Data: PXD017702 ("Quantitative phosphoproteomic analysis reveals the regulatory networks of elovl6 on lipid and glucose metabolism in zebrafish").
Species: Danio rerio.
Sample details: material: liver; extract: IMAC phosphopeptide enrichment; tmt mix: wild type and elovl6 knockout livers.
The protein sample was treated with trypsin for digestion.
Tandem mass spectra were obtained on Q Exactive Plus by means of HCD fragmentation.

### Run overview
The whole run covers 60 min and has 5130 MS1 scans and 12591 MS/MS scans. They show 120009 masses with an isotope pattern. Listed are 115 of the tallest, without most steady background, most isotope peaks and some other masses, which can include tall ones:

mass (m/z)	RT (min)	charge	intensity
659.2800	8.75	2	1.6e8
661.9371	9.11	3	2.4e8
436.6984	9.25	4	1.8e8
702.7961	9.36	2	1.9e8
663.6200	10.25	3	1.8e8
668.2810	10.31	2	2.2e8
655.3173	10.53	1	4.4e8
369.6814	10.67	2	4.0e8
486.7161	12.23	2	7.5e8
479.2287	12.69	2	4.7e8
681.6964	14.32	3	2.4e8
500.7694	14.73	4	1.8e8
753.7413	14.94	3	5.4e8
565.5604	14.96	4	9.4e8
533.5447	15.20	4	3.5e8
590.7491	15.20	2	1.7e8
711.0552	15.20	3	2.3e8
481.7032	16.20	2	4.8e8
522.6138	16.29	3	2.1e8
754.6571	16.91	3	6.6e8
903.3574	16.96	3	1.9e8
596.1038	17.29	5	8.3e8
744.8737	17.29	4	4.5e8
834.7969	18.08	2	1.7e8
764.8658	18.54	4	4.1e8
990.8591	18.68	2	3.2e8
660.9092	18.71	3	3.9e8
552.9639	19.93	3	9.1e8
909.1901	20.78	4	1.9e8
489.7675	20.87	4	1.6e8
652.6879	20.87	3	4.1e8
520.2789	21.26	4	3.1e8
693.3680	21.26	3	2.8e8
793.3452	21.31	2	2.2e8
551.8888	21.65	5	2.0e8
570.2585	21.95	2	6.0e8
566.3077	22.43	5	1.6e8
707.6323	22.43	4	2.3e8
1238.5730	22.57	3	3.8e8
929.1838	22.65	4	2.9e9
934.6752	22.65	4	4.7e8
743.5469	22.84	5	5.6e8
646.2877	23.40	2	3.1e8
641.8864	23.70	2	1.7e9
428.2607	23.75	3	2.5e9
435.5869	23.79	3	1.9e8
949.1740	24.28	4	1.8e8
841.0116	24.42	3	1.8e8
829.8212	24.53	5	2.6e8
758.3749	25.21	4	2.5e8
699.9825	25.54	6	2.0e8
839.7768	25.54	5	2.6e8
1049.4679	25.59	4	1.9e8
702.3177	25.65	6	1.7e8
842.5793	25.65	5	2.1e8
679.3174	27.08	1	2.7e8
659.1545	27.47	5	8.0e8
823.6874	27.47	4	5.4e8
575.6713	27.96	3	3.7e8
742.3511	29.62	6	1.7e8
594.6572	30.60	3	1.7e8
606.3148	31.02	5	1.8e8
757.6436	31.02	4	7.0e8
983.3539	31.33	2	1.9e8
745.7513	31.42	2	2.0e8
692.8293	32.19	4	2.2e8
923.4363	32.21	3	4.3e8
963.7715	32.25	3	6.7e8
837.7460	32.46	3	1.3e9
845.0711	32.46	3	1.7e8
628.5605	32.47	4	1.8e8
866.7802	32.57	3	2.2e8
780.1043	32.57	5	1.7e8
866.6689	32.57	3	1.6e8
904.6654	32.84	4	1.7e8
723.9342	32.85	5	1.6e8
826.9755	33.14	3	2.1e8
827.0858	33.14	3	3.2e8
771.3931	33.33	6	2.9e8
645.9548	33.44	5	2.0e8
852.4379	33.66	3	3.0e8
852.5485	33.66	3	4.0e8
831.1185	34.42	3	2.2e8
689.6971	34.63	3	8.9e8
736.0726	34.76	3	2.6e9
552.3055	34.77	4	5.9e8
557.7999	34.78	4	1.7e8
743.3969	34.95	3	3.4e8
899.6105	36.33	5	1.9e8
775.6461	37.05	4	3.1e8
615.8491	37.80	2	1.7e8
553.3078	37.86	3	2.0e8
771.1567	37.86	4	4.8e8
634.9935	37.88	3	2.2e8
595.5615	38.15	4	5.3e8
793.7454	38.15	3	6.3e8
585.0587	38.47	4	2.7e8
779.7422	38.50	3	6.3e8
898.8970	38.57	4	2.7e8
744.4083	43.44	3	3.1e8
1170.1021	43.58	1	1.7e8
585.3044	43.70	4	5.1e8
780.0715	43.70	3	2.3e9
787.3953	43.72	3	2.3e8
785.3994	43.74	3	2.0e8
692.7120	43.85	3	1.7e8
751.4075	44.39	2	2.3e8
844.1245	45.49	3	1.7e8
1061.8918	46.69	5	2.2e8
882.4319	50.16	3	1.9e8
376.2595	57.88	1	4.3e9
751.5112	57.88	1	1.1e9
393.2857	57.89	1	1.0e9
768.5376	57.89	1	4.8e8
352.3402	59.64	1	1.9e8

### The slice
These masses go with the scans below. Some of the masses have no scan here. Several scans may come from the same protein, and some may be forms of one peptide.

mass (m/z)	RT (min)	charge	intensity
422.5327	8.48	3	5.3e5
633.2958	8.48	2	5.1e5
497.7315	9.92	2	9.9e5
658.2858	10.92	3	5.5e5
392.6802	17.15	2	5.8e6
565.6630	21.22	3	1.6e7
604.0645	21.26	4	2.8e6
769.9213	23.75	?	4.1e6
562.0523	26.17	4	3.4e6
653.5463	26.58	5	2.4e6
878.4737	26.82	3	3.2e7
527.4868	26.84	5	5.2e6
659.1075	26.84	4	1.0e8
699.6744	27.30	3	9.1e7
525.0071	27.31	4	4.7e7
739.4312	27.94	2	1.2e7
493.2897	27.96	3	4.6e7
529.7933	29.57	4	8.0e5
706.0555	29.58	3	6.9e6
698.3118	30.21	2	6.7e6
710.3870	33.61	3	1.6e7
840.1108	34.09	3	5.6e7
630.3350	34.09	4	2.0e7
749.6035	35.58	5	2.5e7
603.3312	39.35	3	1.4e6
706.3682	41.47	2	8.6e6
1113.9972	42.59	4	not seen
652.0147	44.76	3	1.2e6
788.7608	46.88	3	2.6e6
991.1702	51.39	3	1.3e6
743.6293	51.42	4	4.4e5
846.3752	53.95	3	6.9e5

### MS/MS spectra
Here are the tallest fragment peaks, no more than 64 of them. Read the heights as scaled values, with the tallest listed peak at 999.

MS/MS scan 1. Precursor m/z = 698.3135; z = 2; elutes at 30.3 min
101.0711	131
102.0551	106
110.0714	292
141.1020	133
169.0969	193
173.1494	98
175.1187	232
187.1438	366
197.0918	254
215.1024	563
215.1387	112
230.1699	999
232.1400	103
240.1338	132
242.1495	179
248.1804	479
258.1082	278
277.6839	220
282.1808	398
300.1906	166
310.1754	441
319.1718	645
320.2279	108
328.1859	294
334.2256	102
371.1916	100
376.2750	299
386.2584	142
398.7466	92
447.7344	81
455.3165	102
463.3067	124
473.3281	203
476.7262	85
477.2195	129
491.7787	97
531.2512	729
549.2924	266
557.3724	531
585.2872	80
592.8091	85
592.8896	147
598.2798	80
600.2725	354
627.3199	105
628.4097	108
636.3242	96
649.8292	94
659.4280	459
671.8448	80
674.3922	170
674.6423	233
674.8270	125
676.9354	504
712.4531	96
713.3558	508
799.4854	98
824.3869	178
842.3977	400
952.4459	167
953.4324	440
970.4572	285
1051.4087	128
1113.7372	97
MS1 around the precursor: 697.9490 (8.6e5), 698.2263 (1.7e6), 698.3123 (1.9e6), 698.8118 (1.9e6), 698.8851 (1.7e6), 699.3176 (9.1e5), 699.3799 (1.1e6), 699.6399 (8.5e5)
Labelled peaks: y1 +R = 175.1187; y2 +G = 232.1400; y3 +S = 319.1718; y5 +PD = 531.2512; b2 +[+42.0106]-AT = 215.1024; b3 +I = 328.1859; b5 +QE = 585.2872; y6-H3PO4 = 600.2725; y7-H3PO4 = 713.3558; y8-H3PO4 = 842.3977; y9-H3PO4 = 970.4572; y9-NH3 = 1051.4087; b2-H2O = 197.0918; b3-H2O = 310.1754; a3 = 300.1906; int IQE = 371.1916; imm Q = 101.0711; imm E = 102.0551
Candidates, best first:
* [+42.0106]-ATIQELS[+79.9663]PDSGR (prob. 0.99)

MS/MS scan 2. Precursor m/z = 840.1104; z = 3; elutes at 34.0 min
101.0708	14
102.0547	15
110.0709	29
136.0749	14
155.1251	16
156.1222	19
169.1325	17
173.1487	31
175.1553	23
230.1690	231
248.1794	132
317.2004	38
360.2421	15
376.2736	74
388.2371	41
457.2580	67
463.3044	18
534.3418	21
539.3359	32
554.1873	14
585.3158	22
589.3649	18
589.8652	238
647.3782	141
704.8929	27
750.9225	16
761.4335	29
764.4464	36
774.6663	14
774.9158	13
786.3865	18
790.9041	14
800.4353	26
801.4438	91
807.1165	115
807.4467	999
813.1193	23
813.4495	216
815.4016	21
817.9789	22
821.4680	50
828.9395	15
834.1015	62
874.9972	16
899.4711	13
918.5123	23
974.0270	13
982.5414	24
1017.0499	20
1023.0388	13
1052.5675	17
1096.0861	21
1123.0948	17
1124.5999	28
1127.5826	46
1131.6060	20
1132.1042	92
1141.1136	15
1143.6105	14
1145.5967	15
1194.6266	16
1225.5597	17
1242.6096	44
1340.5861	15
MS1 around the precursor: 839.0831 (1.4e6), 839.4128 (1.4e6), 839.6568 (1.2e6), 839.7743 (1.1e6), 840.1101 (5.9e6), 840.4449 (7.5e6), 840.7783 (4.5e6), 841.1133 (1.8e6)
Labelled peaks: y1 +K[+229.1629] = 376.2736; y2 +Y = 539.3359; y4 +PQ = 764.4464; y5 +G = 821.4680; y6^2 +K[+229.1629] = 589.8652; y7^2 +D = 647.3782; y8^2 +D = 704.8929; y9^2 +L = 761.4335; y10^2 +I = 817.9789; y11^2 +N = 874.9972; y12^2 +S = 918.5123; y13^2 +Q = 982.5414; b1 +[+229.1629]-S = 317.2004; b2 +A = 388.2371; b9 = 1225.5597; b10 +D = 1340.5861; y13-NH3^2 = 974.0270; y14-H3PO4^2 = 1017.0499; y15-H3PO4^2 = 1052.5675; b3-H3PO4 = 457.2580; b4-H3PO4 = 585.3158; b6-H3PO4 = 786.3865; b7-H3PO4 = 899.4711; b9-H3PO4 = 1127.5826; b10-H3PO4 = 1242.6096; b11-H3PO4^2 = 800.4353; b12-H3PO4^2 = 828.9395; b15-H3PO4^2 = 1023.0388; a2 = 360.2421; precursor-H3PO4^3 = 807.4467; precursor-H2O^3 = 834.1015; imm Q = 101.0708; imm Y = 136.0749; tag ion = 230.1690
Candidates, best first:
* [+229.1629]-SAS[+79.9663]QSNILDDK[+229.1629]GPQYK[+229.1629] (prob. 0.98)

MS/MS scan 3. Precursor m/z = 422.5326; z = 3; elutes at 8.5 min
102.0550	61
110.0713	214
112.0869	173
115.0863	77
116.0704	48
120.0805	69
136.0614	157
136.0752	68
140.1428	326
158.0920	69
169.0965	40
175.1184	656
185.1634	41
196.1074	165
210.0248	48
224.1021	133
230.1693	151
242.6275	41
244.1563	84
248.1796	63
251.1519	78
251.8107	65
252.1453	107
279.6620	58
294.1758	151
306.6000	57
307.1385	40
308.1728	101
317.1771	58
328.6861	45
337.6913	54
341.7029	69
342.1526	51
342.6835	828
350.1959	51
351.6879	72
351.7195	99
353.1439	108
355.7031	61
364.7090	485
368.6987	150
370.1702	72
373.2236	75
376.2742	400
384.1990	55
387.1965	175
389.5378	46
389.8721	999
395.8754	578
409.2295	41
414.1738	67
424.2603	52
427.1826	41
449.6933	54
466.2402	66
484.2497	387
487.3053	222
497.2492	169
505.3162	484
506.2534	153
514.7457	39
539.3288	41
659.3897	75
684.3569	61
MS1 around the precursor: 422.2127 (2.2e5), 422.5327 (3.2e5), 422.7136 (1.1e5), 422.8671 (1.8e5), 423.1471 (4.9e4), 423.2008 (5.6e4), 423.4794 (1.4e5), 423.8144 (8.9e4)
Labelled peaks: y1 +R = 175.1184; y3 +PD = 387.1965; y4 +P = 484.2497; y4^2 = 242.6275; b2^2 +[+229.1629]-DR = 251.1519; b3^2 +G = 279.6620; b4^2 +G = 308.1728; y1-NH3 = 158.0920; y3-NH3 = 370.1702; y4-H2O = 466.2402; b5-H3PO4 = 684.3569; b5-H3PO4^2 = 342.6835; b8-H3PO4^2 = 497.2492; precursor-H3PO4^3 = 389.8721; imm R-NH3 = 112.0869; tag ion = 230.1693
Candidates, best first:
* [+229.1629]-DRGGS[+79.9663]PPDR (prob. 0.99)

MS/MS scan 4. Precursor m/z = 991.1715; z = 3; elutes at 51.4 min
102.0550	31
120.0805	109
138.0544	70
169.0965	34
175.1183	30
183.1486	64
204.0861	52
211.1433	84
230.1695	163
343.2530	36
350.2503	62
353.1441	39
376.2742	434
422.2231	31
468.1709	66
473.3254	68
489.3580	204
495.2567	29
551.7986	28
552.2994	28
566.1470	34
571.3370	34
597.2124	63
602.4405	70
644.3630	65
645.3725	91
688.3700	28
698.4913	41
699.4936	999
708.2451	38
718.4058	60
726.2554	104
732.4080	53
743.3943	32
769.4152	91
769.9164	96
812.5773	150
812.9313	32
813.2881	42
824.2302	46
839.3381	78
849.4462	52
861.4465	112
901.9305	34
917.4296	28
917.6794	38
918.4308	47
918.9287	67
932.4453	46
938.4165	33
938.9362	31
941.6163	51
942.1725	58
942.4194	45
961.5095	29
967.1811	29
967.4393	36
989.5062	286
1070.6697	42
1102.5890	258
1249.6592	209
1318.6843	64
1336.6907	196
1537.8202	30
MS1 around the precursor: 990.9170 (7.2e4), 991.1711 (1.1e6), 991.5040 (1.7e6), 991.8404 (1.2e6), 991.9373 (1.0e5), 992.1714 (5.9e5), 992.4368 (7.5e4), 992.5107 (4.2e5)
Labelled peaks: y1 +K[+229.1629] = 376.2742; y2 +I = 489.3580; y3 +L = 602.4405; y4 +P = 699.4936; y4^2 = 350.2503; y5 +L = 812.5773; y6 +E = 941.6163; y7 +E = 1070.6697; b1 +[+229.1629]-L = 343.2530; b4 +SSQ = 645.3725; b5 +S = 732.4080; b6 +E = 861.4465; b7 +Q = 989.5062; b8 +I = 1102.5890; b9 +F = 1249.6592; b10 +S = 1336.6907; y12-H3PO4 = 1537.8202; y12-H3PO4^2 = 769.4152; y13-H3PO4^2 = 812.9313; b10-H2O = 1318.6843; a7 = 961.5095; int PA = 169.0965; int LP-CO = 183.1486; int LP = 211.1433; int PAS[+79.9663]DD = 566.1470; imm E = 102.0550; imm F = 120.0805; tag ion = 230.1695; y12-H3PO4^2+i = 769.9164
Candidates, best first:
* [+229.1629]-LSSQSEQIFSPAS[+79.9663]DDEELPLIK[+229.1629] (prob. 0.98)

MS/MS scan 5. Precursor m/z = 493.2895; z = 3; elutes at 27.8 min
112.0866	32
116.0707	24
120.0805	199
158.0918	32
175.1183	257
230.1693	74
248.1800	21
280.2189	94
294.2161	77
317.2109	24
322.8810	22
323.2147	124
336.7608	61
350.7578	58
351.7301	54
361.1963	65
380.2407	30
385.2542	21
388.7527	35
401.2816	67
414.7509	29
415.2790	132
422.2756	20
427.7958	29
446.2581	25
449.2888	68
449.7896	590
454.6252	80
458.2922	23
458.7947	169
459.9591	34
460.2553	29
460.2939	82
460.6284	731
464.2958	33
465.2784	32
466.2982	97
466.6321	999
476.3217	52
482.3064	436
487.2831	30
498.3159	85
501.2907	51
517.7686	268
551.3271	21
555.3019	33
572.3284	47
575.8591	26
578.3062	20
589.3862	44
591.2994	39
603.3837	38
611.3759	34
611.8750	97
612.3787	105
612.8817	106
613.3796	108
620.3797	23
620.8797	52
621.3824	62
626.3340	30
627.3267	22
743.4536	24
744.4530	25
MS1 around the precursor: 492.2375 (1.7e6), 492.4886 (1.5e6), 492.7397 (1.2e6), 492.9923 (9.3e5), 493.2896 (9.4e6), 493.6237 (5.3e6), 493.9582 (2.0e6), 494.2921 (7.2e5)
Labelled peaks: y1 +R = 175.1183; y3 +PL = 385.2542; y4 +P = 482.3064; b1^2 +[+229.1629]-K[+229.1629] = 294.2161; b2^2 +L = 350.7578; b3^2 +E = 415.2790; y1-NH3 = 158.0918; y4-H2O = 464.2958; y4-NH3 = 465.2784; y5-H3PO4 = 551.3271; b4-H3PO4^2 = 449.7896; b5-H3PO4^2 = 498.3159; b7-H3PO4^2 = 603.3837; precursor-H3PO4^3 = 460.6284; precursor-H2O^3 = 487.2831; imm R-NH3 = 112.0866; tag ion = 230.1693
Candidates, best first:
* [+229.1629]-K[+229.1629]LES[+79.9663]PPLR (prob. 0.99)

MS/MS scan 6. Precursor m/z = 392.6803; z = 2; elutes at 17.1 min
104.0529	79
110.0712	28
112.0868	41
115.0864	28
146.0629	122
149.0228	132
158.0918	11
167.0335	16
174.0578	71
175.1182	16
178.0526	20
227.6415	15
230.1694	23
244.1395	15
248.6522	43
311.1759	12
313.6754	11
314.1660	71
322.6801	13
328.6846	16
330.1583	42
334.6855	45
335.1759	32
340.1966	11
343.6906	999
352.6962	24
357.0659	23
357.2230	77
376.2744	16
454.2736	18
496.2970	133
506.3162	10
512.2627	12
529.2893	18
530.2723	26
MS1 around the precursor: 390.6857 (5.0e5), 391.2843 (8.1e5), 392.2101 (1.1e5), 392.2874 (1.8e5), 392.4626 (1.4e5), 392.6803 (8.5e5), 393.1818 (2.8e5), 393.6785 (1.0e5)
Labelled peaks: none made
Candidates, best first: no reliable match

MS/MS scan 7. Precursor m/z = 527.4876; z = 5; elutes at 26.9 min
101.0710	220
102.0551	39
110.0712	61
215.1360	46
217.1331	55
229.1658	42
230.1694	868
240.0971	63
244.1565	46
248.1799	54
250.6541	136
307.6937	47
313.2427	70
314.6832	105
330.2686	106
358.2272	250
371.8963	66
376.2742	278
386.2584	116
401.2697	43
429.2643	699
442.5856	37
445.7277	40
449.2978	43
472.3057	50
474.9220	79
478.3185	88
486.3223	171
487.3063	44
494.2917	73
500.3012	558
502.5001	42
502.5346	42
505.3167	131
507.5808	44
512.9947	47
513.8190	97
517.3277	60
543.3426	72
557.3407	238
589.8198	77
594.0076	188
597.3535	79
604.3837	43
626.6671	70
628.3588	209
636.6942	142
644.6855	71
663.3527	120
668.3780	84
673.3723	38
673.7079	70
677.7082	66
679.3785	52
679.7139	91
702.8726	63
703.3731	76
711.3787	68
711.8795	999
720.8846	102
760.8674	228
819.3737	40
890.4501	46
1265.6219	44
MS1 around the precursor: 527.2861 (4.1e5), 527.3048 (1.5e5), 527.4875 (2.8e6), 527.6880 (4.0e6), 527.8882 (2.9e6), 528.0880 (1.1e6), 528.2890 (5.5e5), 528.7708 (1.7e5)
Labelled peaks: y1 +K[+229.1629] = 376.2742; y2 +E = 505.3167; y3 +V = 604.3837; y10^2 = 760.8674; y10^3 = 507.5808; y11^3 +K[+229.1629] = 626.6671; b1 +[+229.1629]-Q = 358.2272; b2 +A = 429.2643; b3 +A = 500.3012; b4 +Q = 628.3588; b6^2 +QK[+229.1629] = 557.3407; y2-H2O = 487.3063; y2-H2O^2 = 244.1565; y8-H3PO4^2 = 589.8198; y9-H3PO4^2 = 663.3527; y10-H3PO4^2 = 711.8795; b7-NH3^2 = 597.3535; a2 = 401.2697; a3 = 472.3057; int QK[+229.1629] = 486.3223; imm Q = 101.0710; imm E = 102.0551; tag ion = 230.1694
Candidates, best first:
* [+229.1629]-QAAQQK[+229.1629]PFYRGES[+79.9663]VEK[+229.1629] (prob. 0.99)

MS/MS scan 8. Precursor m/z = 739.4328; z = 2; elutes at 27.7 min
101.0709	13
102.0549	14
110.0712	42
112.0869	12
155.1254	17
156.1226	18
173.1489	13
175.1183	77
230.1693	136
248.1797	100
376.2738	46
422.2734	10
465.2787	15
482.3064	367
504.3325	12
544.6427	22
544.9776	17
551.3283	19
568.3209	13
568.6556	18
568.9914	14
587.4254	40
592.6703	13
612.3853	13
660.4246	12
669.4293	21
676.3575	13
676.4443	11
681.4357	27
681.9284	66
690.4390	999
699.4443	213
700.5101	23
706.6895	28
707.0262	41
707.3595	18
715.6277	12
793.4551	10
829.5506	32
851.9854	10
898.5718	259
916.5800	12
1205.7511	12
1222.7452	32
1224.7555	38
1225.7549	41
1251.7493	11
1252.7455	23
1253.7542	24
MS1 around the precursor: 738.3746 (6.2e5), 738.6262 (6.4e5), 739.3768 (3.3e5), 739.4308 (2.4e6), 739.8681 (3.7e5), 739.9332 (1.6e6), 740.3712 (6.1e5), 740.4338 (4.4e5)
Labelled peaks: y1 +R = 175.1183; y4 +PPL = 482.3064; b1 +[+229.1629]-K[+229.1629] = 587.4254; b2 +L = 700.5101; b3 +E = 829.5506; y4-NH3 = 465.2787; y5-H3PO4 = 551.3283; y7-H3PO4 = 793.4551; b4-H3PO4 = 898.5718; b7-H3PO4 = 1205.7511; precursor-H3PO4^2 = 690.4390; imm E = 102.0549; imm R-NH3 = 112.0869; tag ion = 230.1693
Candidates, best first:
* [+229.1629]-K[+229.1629]LES[+79.9663]PPLR (prob. 0.99)

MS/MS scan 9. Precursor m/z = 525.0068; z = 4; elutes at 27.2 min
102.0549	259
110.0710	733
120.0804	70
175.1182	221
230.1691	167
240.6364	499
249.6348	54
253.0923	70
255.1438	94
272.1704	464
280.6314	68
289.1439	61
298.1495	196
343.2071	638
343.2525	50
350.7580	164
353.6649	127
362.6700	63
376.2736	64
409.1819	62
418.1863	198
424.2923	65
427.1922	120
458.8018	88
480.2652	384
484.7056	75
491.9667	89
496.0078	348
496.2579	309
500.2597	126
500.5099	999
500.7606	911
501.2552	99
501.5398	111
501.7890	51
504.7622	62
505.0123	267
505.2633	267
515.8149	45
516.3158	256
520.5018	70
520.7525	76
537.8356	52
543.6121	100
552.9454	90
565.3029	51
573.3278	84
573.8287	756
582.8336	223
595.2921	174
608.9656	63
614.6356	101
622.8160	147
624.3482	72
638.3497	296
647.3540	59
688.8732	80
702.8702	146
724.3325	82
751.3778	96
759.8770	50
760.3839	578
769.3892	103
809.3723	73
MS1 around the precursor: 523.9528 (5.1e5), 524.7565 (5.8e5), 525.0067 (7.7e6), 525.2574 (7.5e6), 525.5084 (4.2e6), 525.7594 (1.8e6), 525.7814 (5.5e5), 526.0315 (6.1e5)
Labelled peaks: y1 +R = 175.1182; y2 +P = 272.1704; y3 +A = 343.2071; y4 +H = 480.2652; y4^2 = 240.6364; y5 +D = 595.2921; y5^2 = 298.1495; y6 +E = 724.3325; y6^2 = 362.6700; y7^2 +E = 427.1922; y8^2 +D = 484.7056; b1 +[+229.1629]-L = 343.2525; b2^2 +K[+229.1629] = 350.7580; b3^2 +F = 424.2923; b5^2 +S[+79.9663]D = 565.3029; b6^2 +D = 622.8160; b9^2 +EED = 809.3723; y2-NH3 = 255.1438; y5-H2O^2 = 289.1439; y6-H2O^2 = 353.6649; y7-H2O^2 = 418.1863; b4-H3PO4^2 = 458.8018; b5-H3PO4^2 = 516.3158; b6-H3PO4^2 = 573.8287; b7-H3PO4^2 = 638.3497; b8-H3PO4^2 = 702.8702; b9-H3PO4^2 = 760.3839; precursor-H3PO4^4 = 500.5099; precursor-H2O^4 = 520.5018; precursor-NH3^4 = 520.7525; int DH = 253.0923; imm E = 102.0549; imm H = 110.0710; imm F = 120.0804; tag ion = 230.1691; precursor-H3PO4^4+i = 500.7606
Candidates, best first:
* [+229.1629]-LK[+229.1629]FS[+79.9663]DDEEDHAPR (prob. 0.99)

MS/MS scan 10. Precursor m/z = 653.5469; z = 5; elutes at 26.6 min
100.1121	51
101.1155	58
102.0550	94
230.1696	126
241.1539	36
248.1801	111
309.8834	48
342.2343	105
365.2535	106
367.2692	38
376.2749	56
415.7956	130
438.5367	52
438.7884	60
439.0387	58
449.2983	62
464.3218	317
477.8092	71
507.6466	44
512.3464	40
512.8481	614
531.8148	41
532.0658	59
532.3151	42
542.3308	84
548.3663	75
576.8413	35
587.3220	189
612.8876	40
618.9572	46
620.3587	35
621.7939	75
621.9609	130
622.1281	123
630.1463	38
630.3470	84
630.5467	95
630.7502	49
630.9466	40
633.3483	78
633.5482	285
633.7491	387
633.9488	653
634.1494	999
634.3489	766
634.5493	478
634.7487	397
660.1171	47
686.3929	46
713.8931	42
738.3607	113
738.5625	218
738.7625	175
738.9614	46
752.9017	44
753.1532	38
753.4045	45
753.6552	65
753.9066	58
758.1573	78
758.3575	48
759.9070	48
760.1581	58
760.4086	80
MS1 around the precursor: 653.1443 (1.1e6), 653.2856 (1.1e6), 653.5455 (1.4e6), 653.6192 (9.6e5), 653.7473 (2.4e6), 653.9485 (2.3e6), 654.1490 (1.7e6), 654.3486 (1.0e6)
Labelled peaks: none made
Candidates, best first: unassigned

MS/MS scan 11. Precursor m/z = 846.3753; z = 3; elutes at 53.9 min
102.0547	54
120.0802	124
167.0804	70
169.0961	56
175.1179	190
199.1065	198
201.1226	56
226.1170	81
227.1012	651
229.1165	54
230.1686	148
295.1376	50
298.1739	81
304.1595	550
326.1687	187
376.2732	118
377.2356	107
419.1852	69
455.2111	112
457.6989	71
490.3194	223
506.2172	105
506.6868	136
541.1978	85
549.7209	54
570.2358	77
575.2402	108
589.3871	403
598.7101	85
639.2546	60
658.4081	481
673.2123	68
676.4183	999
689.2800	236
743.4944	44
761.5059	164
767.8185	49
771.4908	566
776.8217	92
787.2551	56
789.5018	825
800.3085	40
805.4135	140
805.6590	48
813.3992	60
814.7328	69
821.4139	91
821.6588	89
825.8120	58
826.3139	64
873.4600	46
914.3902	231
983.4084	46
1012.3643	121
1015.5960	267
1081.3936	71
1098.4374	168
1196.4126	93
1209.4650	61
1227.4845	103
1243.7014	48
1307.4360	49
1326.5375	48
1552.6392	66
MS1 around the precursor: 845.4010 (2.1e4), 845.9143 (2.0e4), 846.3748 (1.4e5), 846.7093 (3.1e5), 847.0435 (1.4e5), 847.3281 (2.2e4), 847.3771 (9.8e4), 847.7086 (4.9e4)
Labelled peaks: y1 +R = 175.1179; y2 +E = 304.1595; y3 +D = 419.1852; y4 +S = 506.2172; y5 +S[+79.9663] = 673.2123; y6 +N = 787.2551; y8 +PQ = 1012.3643; y8^2 = 506.6868; b1 +[+229.1629]-F = 377.2356; b2 +L = 490.3194; b3 +V = 589.3871; b4 +S = 676.4183; b5 +I = 789.5018; b7 +PE = 1015.5960; b9 +VE = 1243.7014; y5-H3PO4 = 575.2402; y6-H3PO4 = 689.2800; y8-H3PO4 = 914.3902; y8-H3PO4^2 = 457.6989; y9-H3PO4 = 1081.3936; y9-H3PO4^2 = 541.1978; y10-H3PO4 = 1196.4126; y10-H3PO4^2 = 598.7101; y14-H3PO4^2 = 825.8120; b4-H2O = 658.4081; b5-H2O = 771.4908; a5 = 761.5059; int PE-CO = 199.1065; int SI = 201.1226; int PQ = 226.1170; int PE = 227.1012; int EV = 229.1165; int SIP = 298.1739; int PEV = 326.1687; int PEVE = 455.2111; int PEVED = 570.2358; imm E = 102.0547; imm F = 120.0802; tag ion = 230.1686; y14-H3PO4^2+i = 826.3139
Candidates, best first:
* [+229.1629]-FLVSIPEVEDS[+79.9663]PQNS[+79.9663]SDER (prob. 0.90)
* [+229.1629]-FLVSIPEVEDS[+79.9663]PQNSS[+79.9663]DER (prob. 0.10)

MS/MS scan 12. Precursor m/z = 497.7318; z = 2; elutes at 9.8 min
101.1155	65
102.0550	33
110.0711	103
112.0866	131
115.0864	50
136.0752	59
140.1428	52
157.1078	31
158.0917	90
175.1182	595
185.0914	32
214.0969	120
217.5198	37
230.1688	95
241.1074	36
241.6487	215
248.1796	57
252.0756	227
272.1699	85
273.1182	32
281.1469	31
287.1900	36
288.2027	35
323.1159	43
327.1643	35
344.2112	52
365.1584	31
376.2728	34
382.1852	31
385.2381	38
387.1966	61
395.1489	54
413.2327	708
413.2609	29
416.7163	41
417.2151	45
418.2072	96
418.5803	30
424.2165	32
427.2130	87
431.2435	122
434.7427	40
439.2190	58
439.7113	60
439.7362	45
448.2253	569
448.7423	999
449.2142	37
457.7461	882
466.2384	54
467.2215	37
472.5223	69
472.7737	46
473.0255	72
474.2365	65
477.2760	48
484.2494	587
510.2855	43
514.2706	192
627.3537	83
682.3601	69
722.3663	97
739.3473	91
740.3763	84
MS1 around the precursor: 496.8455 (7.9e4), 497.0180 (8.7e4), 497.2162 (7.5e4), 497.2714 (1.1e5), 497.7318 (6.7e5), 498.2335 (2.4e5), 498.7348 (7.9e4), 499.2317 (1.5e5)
Compared with scan 3, this peptide measures about 271.13 Da lighter. Recurring here: that scan's y1, y3 and y4.
Labelled peaks: y1 +R = 175.1182; y3 +PD = 387.1966; y4 +P = 484.2494; b1 +[+229.1629]-G = 287.1900; b2 +G = 344.2112; y1-H2O = 157.1078; y1-NH3 = 158.0917; y2-NH3 = 273.1182; y4-H2O = 466.2384; y4-NH3 = 467.2215; b3-H3PO4 = 413.2327; b4-H3PO4 = 510.2855; b6-H3PO4 = 722.3663; precursor-H3PO4^2 = 448.7423; imm R-NH3 = 112.0866; tag ion = 230.1688
Candidates, best first:
* [+229.1629]-GGS[+79.9663]PPDR (prob. 0.80)

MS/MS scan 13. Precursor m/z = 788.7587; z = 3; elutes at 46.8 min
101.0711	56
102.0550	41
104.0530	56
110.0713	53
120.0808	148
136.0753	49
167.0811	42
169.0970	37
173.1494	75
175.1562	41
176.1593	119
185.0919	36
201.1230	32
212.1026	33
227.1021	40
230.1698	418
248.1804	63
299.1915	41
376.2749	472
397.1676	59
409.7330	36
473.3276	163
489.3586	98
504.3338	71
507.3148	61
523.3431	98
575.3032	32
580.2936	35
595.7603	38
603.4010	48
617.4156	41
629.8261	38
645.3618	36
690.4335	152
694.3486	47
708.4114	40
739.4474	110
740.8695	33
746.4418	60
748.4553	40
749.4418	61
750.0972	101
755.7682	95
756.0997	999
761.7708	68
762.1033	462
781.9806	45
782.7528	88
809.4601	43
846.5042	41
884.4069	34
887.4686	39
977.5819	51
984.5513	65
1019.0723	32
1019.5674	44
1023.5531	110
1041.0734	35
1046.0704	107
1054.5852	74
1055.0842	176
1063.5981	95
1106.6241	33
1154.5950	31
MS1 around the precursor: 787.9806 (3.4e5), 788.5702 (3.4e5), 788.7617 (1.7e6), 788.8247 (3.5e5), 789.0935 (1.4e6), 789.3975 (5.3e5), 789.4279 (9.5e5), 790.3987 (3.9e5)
Labelled peaks: y1 +K[+229.1629] = 376.2749; y2 +I = 489.3586; y3 +N = 603.4010; y4 +S = 690.4335; y7 +STV = 977.5819; y8 +E = 1106.6241; y10^2 +K[+229.1629]V = 781.9806; y11^2 +E = 846.5042; y13^2 +FE = 984.5513; b1 +[+229.1629]-S[+79.9663] = 397.1676; b5^2 = 580.2936; b6^2 +V = 629.8261; b7^2 +E = 694.3486; b3-H3PO4 = 575.3032; b7-H3PO4^2 = 645.3618; precursor-H3PO4^3 = 756.0997; precursor-H2O^3 = 782.7528; int TV = 201.1230; imm E = 102.0550; imm F = 120.0808; tag ion = 230.1698
Candidates, best first:
* [+229.1629]-S[+79.9663]FEEK[+229.1629]VESTVSNIK[+229.1629] (prob. 0.99)

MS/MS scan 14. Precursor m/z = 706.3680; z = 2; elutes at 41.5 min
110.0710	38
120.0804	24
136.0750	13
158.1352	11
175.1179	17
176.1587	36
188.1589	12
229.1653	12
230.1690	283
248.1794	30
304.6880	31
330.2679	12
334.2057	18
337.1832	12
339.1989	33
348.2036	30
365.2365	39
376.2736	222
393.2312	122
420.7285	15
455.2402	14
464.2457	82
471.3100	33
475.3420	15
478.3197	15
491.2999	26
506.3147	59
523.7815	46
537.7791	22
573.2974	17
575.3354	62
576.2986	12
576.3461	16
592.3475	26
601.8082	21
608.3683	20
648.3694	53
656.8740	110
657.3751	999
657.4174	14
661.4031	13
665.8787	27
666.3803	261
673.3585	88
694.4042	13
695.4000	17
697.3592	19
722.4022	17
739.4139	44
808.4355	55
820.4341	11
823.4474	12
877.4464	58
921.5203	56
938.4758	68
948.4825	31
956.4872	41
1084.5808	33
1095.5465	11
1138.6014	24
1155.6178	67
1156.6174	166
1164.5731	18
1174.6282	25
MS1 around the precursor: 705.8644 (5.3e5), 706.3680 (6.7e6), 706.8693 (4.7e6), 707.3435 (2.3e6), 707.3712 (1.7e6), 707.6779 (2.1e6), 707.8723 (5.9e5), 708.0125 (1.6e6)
Labelled peaks: y1 +K[+229.1629] = 376.2736; y2 +D = 491.2999; y3 +T = 592.3475; y4 +F = 739.4139; b1 +[+229.1629]-Y = 393.2312; b2 +L = 506.3147; y5-H3PO4 = 808.4355; y6-H3PO4 = 921.5203; b3-H3PO4 = 575.3354; b4-H3PO4 = 722.4022; b5-H3PO4 = 823.4474; b6-H3PO4 = 938.4758; a1 = 365.2365; a2 = 478.3197; precursor-H3PO4^2 = 657.3751; precursor-H2O^2 = 697.3592; imm F = 120.0804; imm Y = 136.0750; tag ion = 230.1690
Candidates, best first:
* [+229.1629]-YLS[+79.9663]FTDK[+229.1629] (prob. 0.95)

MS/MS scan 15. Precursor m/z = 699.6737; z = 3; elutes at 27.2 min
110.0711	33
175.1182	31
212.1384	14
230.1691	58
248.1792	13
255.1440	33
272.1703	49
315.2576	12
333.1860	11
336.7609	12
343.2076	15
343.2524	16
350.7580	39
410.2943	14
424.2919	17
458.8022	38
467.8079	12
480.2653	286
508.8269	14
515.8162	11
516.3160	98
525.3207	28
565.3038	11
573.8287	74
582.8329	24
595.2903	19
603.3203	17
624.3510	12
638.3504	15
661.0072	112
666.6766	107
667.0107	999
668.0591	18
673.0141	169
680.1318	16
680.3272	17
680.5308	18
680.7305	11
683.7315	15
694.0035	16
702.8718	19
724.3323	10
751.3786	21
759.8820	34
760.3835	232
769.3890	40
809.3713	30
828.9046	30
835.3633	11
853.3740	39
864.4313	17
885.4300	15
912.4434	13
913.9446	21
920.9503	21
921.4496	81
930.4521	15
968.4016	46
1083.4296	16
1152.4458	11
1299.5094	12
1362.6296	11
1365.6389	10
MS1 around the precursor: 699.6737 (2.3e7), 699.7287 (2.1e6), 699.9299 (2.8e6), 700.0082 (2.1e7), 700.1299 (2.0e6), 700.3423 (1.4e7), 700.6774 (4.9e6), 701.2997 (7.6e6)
Same neutral mass as scan 9, at another charge and at about the same time. Shared peaks include scan 9's b5^2, b9^2, y1, y2, y3, y4, y5 and y6.
Labelled peaks: y1 +R = 175.1182; y2 +P = 272.1703; y3 +A = 343.2076; y4 +H = 480.2653; y5 +D = 595.2903; y6 +E = 724.3323; y7 +E = 853.3740; y8 +D = 968.4016; y9 +D = 1083.4296; b1 +[+229.1629]-L = 343.2524; b2^2 +K[+229.1629] = 350.7580; b3^2 +F = 424.2919; b5^2 +S[+79.9663]D = 565.3038; b9^2 = 809.3713; y2-NH3 = 255.1440; y7-H2O = 835.3633; y10-H3PO4 = 1152.4458; y11-H3PO4 = 1299.5094; b4-H3PO4^2 = 458.8022; b5-H3PO4^2 = 516.3160; b6-H3PO4^2 = 573.8287; b7-H3PO4^2 = 638.3504; b8-H3PO4^2 = 702.8718; b9-H3PO4^2 = 760.3835; b11-H3PO4^2 = 864.4313; a1 = 315.2576; precursor-H3PO4^3 = 667.0107; imm H = 110.0711; tag ion = 230.1691
Candidates, best first:
* [+229.1629]-LK[+229.1629]FS[+79.9663]DDEEDHAPR (prob. 0.99)

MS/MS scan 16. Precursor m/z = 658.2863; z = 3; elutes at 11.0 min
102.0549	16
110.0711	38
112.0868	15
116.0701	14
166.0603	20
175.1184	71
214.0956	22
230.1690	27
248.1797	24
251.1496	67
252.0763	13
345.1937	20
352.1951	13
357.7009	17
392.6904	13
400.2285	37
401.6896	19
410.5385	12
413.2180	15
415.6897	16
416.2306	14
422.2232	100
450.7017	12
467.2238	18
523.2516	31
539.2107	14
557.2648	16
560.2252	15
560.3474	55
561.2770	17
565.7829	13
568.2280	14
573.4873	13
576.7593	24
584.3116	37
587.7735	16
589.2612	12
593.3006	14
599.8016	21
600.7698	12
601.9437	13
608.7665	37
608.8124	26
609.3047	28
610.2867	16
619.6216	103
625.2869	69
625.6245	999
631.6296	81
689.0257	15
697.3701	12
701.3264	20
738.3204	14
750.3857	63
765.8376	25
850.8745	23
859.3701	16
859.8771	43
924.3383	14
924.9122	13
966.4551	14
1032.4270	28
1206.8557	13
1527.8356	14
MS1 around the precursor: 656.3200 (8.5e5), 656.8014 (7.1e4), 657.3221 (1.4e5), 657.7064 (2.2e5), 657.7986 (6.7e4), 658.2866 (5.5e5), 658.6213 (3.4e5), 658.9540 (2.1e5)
Labelled peaks: y1 +R = 175.1184; y3 +PQ = 400.2285; y6^2 +SAR = 357.7009; y7^2 +E = 422.2232; y9^2 +SD = 523.2516; y10^2 +E = 587.7735; b1 +[+229.1629]-D = 345.1937; b2 +A = 416.2306; y6-NH3 = 697.3701; y7-H2O^2 = 413.2180; y14-H3PO4^2 = 765.8376; b5-H3PO4 = 701.3264; b8-H3PO4 = 1032.4270; b12-H3PO4^2 = 738.3204; b14-H3PO4^2 = 850.8745; precursor-H3PO4^3 = 625.6245; imm E = 102.0549; imm R-NH3 = 112.0868; tag ion = 230.1690
Candidates, best first:
* [+229.1629]-DASES[+79.9663]ESDESARPQR (prob. 0.55)
* [+229.1629]-DAS[+79.9663]ESESDESARPQR (prob. 0.40)

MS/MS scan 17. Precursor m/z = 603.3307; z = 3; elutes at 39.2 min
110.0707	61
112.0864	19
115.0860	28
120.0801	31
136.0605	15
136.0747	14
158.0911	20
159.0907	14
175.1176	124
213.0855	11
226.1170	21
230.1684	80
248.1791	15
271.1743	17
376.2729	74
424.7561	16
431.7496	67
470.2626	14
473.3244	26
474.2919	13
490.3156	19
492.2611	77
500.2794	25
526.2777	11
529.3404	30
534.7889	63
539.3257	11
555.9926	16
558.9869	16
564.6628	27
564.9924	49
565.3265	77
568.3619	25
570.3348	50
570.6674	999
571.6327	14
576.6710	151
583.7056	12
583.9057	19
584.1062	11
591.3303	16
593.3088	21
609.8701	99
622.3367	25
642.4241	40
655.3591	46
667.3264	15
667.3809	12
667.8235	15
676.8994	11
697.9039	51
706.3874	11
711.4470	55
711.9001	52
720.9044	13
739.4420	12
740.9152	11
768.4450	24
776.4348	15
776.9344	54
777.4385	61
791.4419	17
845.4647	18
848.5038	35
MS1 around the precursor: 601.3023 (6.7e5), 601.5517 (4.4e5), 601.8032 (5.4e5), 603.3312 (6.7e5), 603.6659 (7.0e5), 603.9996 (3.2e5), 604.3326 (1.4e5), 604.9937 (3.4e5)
Labelled peaks: y1 +R = 175.1176; y5 = 529.3404; y6 +I = 642.4241; b2 +[+229.1629]-FD = 492.2611; b3 +T = 593.3088; b4 +L = 706.3874; b5^2 +R = 431.7496; b6^2 +H = 500.2794; y1-NH3 = 158.0911; y2-NH3 = 271.1743; y7-H3PO4 = 711.4470; y8-H3PO4 = 848.5038; y8-H3PO4^2 = 424.7561; y11-H3PO4^2 = 609.8701; y12-H3PO4^2 = 667.3809; b5-NH3 = 845.4647; b7-H3PO4^2 = 534.7889; b8-H3PO4^2 = 591.3303; b9-NH3^2 = 667.3264; b10-H3PO4^2 = 655.3591; b11-H3PO4^2 = 711.9001; b12-H3PO4^2 = 768.4450; precursor-H3PO4^3 = 570.6674; imm H = 110.0707; imm R-NH3 = 112.0864; imm F = 120.0801; tag ion = 230.1684; b9-NH3^2+i = 667.8235
Candidates, best first:
* [+229.1629]-FDTLRHS[+79.9663]IAGIIR (prob. 0.99)

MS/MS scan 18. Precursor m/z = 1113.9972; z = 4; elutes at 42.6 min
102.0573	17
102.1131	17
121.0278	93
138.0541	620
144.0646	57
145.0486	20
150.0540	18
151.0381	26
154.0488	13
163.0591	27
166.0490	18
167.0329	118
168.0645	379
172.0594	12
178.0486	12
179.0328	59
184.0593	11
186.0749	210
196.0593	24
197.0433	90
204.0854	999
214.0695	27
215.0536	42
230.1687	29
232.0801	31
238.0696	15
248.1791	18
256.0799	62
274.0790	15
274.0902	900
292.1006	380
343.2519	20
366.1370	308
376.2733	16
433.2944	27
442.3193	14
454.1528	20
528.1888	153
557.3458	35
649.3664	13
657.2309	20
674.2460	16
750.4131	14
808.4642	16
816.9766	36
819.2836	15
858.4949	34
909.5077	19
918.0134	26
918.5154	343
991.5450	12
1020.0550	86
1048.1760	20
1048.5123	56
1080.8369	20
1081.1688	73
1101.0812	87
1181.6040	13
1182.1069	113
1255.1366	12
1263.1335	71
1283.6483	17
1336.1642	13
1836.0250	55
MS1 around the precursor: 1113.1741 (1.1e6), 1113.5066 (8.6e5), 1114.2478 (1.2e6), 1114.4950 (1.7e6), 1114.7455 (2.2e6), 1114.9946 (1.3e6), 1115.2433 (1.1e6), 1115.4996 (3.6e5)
Labelled peaks: y1 +K[+229.1629] = 376.2733; y2 +G = 433.2944; y4 +SE = 649.3664; y5 +T = 750.4131; b1 +[+229.1629]-I = 343.2519; b2 +V = 442.3193; b3 +D = 557.3458; oxonium HexNAc fragment = 138.0541; oxonium HexNAc fragment = 144.0646; oxonium HexNAc-2H2O = 168.0645; oxonium HexNAc-H2O = 186.0749; oxonium HexNAc = 204.0854; oxonium NeuAc-H2O = 274.0902; oxonium NeuAc = 292.1006; oxonium HexHexNAc = 366.1370; oxonium Hex2HexNAc = 528.1888; oxonium HexHexNAcNeuAc = 657.2309; Y0^2 = 816.9766; Y1^2 = 918.5154; Y2^2 = 1020.0550; Y3^2 = 1101.0812; Y4^2 = 1182.1069; Y5^2 = 1263.1335; Y1 = 1836.0250; tag ion = 230.1687
Candidates, best first:
* [+229.1629]-IVDVNLTSEGK[+229.1629] plus an N-glycan near 2820 Da; its composition is open (prob. 0.90)

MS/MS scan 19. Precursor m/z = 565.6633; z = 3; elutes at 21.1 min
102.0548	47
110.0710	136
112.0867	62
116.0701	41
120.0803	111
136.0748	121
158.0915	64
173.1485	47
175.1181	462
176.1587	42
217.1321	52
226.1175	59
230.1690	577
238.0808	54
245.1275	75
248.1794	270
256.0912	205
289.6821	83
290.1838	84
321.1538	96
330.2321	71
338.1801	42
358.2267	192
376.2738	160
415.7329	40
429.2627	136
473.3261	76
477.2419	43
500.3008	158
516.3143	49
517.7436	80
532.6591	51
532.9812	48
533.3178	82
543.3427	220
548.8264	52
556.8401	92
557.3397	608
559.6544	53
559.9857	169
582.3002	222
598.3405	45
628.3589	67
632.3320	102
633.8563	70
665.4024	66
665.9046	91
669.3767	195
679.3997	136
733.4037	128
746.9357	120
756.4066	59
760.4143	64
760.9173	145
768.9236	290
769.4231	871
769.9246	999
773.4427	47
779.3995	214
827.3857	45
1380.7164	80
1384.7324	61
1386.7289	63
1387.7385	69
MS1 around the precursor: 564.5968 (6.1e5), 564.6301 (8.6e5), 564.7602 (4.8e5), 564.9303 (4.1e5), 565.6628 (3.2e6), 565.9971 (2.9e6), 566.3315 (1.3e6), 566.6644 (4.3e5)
Relative to scan 7, the neutral mass is about 938.43 Da lighter. Shared peaks include scan 7's b1, b2, b3, b4 and b6^2.
Labelled peaks: y1 +R = 175.1181; y2 +Y = 338.1801; y4 +PF = 582.3002; y7^2 +QQK[+229.1629] = 598.3405; y8^2 +A = 633.8563; y9^2 +A = 669.3767; b1 +[+229.1629]-Q = 358.2267; b2 +A = 429.2627; b3 +A = 500.3008; b4 +Q = 628.3589; b6^2 +QK[+229.1629] = 557.3397; b8^2 +PF = 679.3997; y1-NH3 = 158.0915; y2-NH3 = 321.1538; b6-NH3^2 = 548.8264; a1 = 330.2321; precursor-H2O^3 = 559.6544; precursor-NH3^3 = 559.9857; imm R-NH3 = 112.0867; imm F = 120.0803; imm Y = 136.0748; tag ion = 230.1690
Candidates, best first:
* [+229.1629]-QAAQQK[+229.1629]PFYR (prob. 0.99)

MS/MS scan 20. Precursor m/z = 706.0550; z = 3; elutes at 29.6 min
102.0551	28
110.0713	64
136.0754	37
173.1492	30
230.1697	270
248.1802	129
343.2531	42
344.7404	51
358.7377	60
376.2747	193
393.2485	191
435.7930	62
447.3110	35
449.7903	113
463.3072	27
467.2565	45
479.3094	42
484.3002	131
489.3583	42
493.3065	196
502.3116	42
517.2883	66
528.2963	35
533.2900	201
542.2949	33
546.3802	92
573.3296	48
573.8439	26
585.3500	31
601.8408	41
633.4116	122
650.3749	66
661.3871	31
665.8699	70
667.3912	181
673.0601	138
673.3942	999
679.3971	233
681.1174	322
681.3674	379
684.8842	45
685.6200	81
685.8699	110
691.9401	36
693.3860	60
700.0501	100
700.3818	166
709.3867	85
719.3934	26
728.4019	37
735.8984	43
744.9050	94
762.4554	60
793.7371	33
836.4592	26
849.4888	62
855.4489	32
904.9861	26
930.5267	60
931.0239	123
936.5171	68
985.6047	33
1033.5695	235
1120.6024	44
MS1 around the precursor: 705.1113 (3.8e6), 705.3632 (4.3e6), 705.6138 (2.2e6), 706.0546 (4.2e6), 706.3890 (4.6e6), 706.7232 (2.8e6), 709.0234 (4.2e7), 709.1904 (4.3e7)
Labelled peaks: y1 +K[+229.1629] = 376.2747; y2 +L = 489.3583; y3 +G = 546.3802; y4 +S = 633.4116; y5 +E = 762.4554; y6 +S = 849.4888; y7 +S = 936.5171; y8 +P = 1033.5695; y8^2 = 517.2883; y9 +S = 1120.6024; b2^2 +[+229.1629]-K[+229.1629]E = 358.7377; b5^2 +S[+79.9663]LS = 542.2949; b3-H3PO4^2 = 393.2485; b4-H3PO4^2 = 449.7903; b5-H3PO4 = 985.6047; b5-H3PO4^2 = 493.3065; b5-H2O^2 = 533.2900; b7-H3PO4^2 = 585.3500; b9-H3PO4^2 = 693.3860; precursor-H3PO4^3 = 673.3942; precursor-H2O^3 = 700.0501; precursor-NH3^3 = 700.3818; imm E = 102.0551; tag ion = 230.1697
Candidates, best first:
* [+229.1629]-K[+229.1629]ES[+79.9663]LSPSSESGLK[+229.1629] (prob. 0.99)

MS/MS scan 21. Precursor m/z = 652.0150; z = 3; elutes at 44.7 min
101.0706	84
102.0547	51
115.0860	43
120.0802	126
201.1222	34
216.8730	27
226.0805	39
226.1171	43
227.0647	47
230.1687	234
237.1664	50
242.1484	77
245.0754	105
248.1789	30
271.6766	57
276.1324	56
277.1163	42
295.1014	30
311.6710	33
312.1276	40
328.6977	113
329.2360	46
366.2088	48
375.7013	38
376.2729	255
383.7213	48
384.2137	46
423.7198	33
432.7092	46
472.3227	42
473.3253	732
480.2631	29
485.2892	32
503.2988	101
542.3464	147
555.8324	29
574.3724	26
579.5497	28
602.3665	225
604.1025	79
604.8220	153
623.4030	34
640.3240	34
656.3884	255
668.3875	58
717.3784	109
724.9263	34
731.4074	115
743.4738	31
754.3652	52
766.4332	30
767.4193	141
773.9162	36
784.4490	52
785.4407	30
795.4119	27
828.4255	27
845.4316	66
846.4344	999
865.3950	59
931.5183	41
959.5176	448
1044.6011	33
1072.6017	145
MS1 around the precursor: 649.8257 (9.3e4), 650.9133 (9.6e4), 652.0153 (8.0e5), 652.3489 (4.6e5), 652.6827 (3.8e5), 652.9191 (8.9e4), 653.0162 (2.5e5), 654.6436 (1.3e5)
Labelled peaks: y1 +K[+229.1629] = 376.2729; y2 +P = 473.3253; y2^2 = 237.1664; y3 +S[+79.9663] = 640.3240; y4 +N = 754.3652; b1 +[+229.1629]-V = 329.2360; b3 +SS = 503.2988; b4 +V = 602.3665; b5 +E = 731.4074; b6 +D = 846.4344; b7 +L = 959.5176; b8 +L = 1072.6017; y3-H3PO4 = 542.3464; y3-H3PO4^2 = 271.6766; y4-H3PO4 = 656.3884; y4-H3PO4^2 = 328.6977; y5-H3PO4 = 784.4490; y5-NH3 = 865.3950; y5-H2O^2 = 432.7092; b3-H2O = 485.2892; b6-H2O = 828.4255; a4 = 574.3724; a7 = 931.5183; a8 = 1044.6011; int ED-H2O = 227.0647; int LQ = 242.1484; int ED = 245.0754; imm Q = 101.0706; imm E = 102.0547; tag ion = 230.1687
Candidates, best first:
* [+229.1629]-VSSVEDLLQNS[+79.9663]PK[+229.1629] (prob. 0.99)

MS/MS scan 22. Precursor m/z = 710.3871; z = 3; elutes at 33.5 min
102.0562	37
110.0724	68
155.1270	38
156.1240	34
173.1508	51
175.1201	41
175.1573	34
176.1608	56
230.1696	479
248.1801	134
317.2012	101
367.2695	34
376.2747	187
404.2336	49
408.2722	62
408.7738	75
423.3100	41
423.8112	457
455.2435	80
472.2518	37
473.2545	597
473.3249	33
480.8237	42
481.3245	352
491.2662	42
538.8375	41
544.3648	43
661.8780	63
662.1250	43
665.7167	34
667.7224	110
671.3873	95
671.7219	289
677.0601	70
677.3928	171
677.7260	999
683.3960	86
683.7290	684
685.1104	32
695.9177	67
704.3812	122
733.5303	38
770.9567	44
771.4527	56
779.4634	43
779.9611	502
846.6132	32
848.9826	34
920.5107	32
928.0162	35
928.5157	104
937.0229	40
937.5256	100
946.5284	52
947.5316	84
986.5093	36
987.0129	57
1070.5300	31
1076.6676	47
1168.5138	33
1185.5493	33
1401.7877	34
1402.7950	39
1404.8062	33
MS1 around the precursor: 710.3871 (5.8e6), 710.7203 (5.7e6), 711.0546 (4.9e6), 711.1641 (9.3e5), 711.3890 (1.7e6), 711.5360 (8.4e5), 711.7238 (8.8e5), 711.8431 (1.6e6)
Labelled peaks: y1 +K[+229.1629] = 376.2747; y2 +K[+229.1629] = 733.5303; y2^2 = 367.2695; y3 +L = 846.6132; y3^2 = 423.8112; y4^2 +D = 481.3245; y5 +D = 1076.6676; y5^2 = 538.8375; y8^2 +SNL = 695.9177; y10^2 +PA = 779.9611; b1 +[+229.1629]-S = 317.2012; b2 +S = 404.2336; b9 = 1168.5138; y10-H2O^2 = 770.9567; y10-NH3^2 = 771.4527; b3-H3PO4 = 473.2545; b9-H3PO4 = 1070.5300; b10-H3PO4 = 1185.5493; precursor-H3PO4^3 = 677.7260; precursor-H2O^3 = 704.3812; tag ion = 230.1696
Candidates, best first:
* [+229.1629]-SSS[+79.9663]PASNLDDLK[+229.1629]K[+229.1629] (prob. 0.90)
* [+229.1629]-SSSPAS[+79.9663]NLDDLK[+229.1629]K[+229.1629] (prob. 0.10)

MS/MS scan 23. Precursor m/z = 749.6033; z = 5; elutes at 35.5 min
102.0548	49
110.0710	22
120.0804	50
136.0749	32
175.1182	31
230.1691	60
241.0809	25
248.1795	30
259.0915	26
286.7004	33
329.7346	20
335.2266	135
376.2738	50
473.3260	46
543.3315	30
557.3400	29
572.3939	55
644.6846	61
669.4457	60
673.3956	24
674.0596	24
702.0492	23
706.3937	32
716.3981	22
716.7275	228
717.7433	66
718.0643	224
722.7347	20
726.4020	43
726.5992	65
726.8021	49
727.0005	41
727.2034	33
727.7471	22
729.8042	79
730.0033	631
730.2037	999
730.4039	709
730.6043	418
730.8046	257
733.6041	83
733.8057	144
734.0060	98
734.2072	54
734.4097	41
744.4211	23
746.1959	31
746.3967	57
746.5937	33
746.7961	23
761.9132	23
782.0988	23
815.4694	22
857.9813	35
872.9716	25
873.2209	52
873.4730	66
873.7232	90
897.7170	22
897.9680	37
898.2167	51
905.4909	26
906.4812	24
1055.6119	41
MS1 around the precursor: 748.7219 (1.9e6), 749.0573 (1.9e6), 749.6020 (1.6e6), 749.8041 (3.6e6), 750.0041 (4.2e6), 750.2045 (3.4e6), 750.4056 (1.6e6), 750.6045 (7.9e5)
Labelled peaks: y1 +R = 175.1182; y6 = 673.3956; y8 +AA = 815.4694; y14^2 = 857.9813; b6^2 = 557.3400; precursor-H3PO4^5 = 730.0033; precursor-NH3^5 = 746.1959; imm E = 102.0548; imm F = 120.0804; imm Y = 136.0749; tag ion = 230.1691; precursor-H3PO4^5+i = 730.2037; precursor-H3PO4^5+2i = 730.4039; precursor-H3PO4^5+3i = 730.6043; precursor-NH3^5+i = 746.3967; precursor-NH3^5+2i = 746.5937; precursor-NH3^5+3i = 746.7961
Candidates, best first:
* [+229.1629]-QAAQQK[+229.1629]PFY[+79.9663]RGESVEK[+229.1629]ANEAAALVSQR (prob. 0.45)
* [+229.1629]-QAAQQK[+229.1629]PFYRGES[+79.9663]VEK[+229.1629]ANEAAALVSQR (prob. 0.15)

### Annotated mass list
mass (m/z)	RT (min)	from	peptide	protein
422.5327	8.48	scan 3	[+229.1629]-DRGGS[+79.9663]PPDR	arglu1a
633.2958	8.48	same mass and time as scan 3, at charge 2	[+229.1629]-DRGGS[+79.9663]PPDR	arglu1a
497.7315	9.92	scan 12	[+229.1629]-GGS[+79.9663]PPDR (uncertain)	arglu1a, if the peptide is right
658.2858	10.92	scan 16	[+229.1629]-DASES[+79.9663]ESDESARPQR (site uncertain)	tjp3
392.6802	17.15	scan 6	unassigned	-
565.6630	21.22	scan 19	[+229.1629]-QAAQQK[+229.1629]PFYR	dbnlb
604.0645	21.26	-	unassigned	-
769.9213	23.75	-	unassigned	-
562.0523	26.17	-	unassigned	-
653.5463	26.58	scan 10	unassigned	-
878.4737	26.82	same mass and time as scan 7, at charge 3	[+229.1629]-QAAQQK[+229.1629]PFYRGES[+79.9663]VEK[+229.1629]	dbnlb
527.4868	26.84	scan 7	[+229.1629]-QAAQQK[+229.1629]PFYRGES[+79.9663]VEK[+229.1629]	dbnlb
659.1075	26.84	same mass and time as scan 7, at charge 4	[+229.1629]-QAAQQK[+229.1629]PFYRGES[+79.9663]VEK[+229.1629]	dbnlb
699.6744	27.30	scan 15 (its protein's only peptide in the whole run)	[+229.1629]-LK[+229.1629]FS[+79.9663]DDEEDHAPR	prrc2b (rests on one peptide)
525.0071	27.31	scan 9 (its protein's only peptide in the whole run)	[+229.1629]-LK[+229.1629]FS[+79.9663]DDEEDHAPR	prrc2b (rests on one peptide)
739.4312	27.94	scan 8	[+229.1629]-K[+229.1629]LES[+79.9663]PPLR	tjp3
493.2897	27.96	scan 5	[+229.1629]-K[+229.1629]LES[+79.9663]PPLR	tjp3
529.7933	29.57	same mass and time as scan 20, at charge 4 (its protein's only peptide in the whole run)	[+229.1629]-K[+229.1629]ES[+79.9663]LSPSSESGLK[+229.1629]	wu:fj98c11 (rests on one peptide)
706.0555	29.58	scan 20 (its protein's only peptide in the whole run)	[+229.1629]-K[+229.1629]ES[+79.9663]LSPSSESGLK[+229.1629]	wu:fj98c11 (rests on one peptide)
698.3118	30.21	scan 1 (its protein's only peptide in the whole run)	[+42.0106]-ATIQELS[+79.9663]PDSGR	tomm22 (rests on one peptide)
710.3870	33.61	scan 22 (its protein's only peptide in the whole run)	[+229.1629]-SSS[+79.9663]PASNLDDLK[+229.1629]K[+229.1629] (site uncertain)	ckap5 (rests on one peptide)
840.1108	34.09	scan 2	[+229.1629]-SAS[+79.9663]QSNILDDK[+229.1629]GPQYK[+229.1629]	tjp3
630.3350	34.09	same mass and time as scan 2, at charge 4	[+229.1629]-SAS[+79.9663]QSNILDDK[+229.1629]GPQYK[+229.1629]	tjp3
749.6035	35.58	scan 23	[+229.1629]-QAAQQK[+229.1629]PFY[+79.9663]RGESVEK[+229.1629]ANEAAALVSQR (only a guess)	dbnlb, if the peptide is right
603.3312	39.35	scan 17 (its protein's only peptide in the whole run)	[+229.1629]-FDTLRHS[+79.9663]IAGIIR	fer (rests on one peptide)
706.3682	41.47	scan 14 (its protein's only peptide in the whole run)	[+229.1629]-YLS[+79.9663]FTDK[+229.1629]	pak2a (rests on one peptide)
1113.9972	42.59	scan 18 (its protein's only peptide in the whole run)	[+229.1629]-IVDVNLTSEGK[+229.1629] carrying about 2820 Da of N-glycan of unsettled composition	tm9sf3 (rests on one peptide)
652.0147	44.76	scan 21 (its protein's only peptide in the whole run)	[+229.1629]-VSSVEDLLQNS[+79.9663]PK[+229.1629]	atp7b (rests on one peptide)
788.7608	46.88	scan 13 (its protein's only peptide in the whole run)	[+229.1629]-S[+79.9663]FEEK[+229.1629]VESTVSNIK[+229.1629]	tpd52l1 (rests on one peptide)
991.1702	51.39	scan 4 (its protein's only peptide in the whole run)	[+229.1629]-LSSQSEQIFSPAS[+79.9663]DDEELPLIK[+229.1629]	impact (rests on one peptide)
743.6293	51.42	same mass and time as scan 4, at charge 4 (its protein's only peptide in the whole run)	[+229.1629]-LSSQSEQIFSPAS[+79.9663]DDEELPLIK[+229.1629]	impact (rests on one peptide)
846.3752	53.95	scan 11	[+229.1629]-FLVSIPEVEDS[+79.9663]PQNS[+79.9663]SDER (site uncertain)	tjp3

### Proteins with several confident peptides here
- Scans 2, 5, 8, 11 and 16: 4 peptides of Tight junction protein 3 (tjp3, A0A8M2BHQ8). These scans cover residues 111-126, 252-270, 313-320 and 449-463 of its 1255 residues.
- Scans 7 and 19: 2 peptides of Drebrin-like b (dbnlb, F1QIB3). These scans cover residues 260-275 of its 476 residues. Scan 23 may belong here too.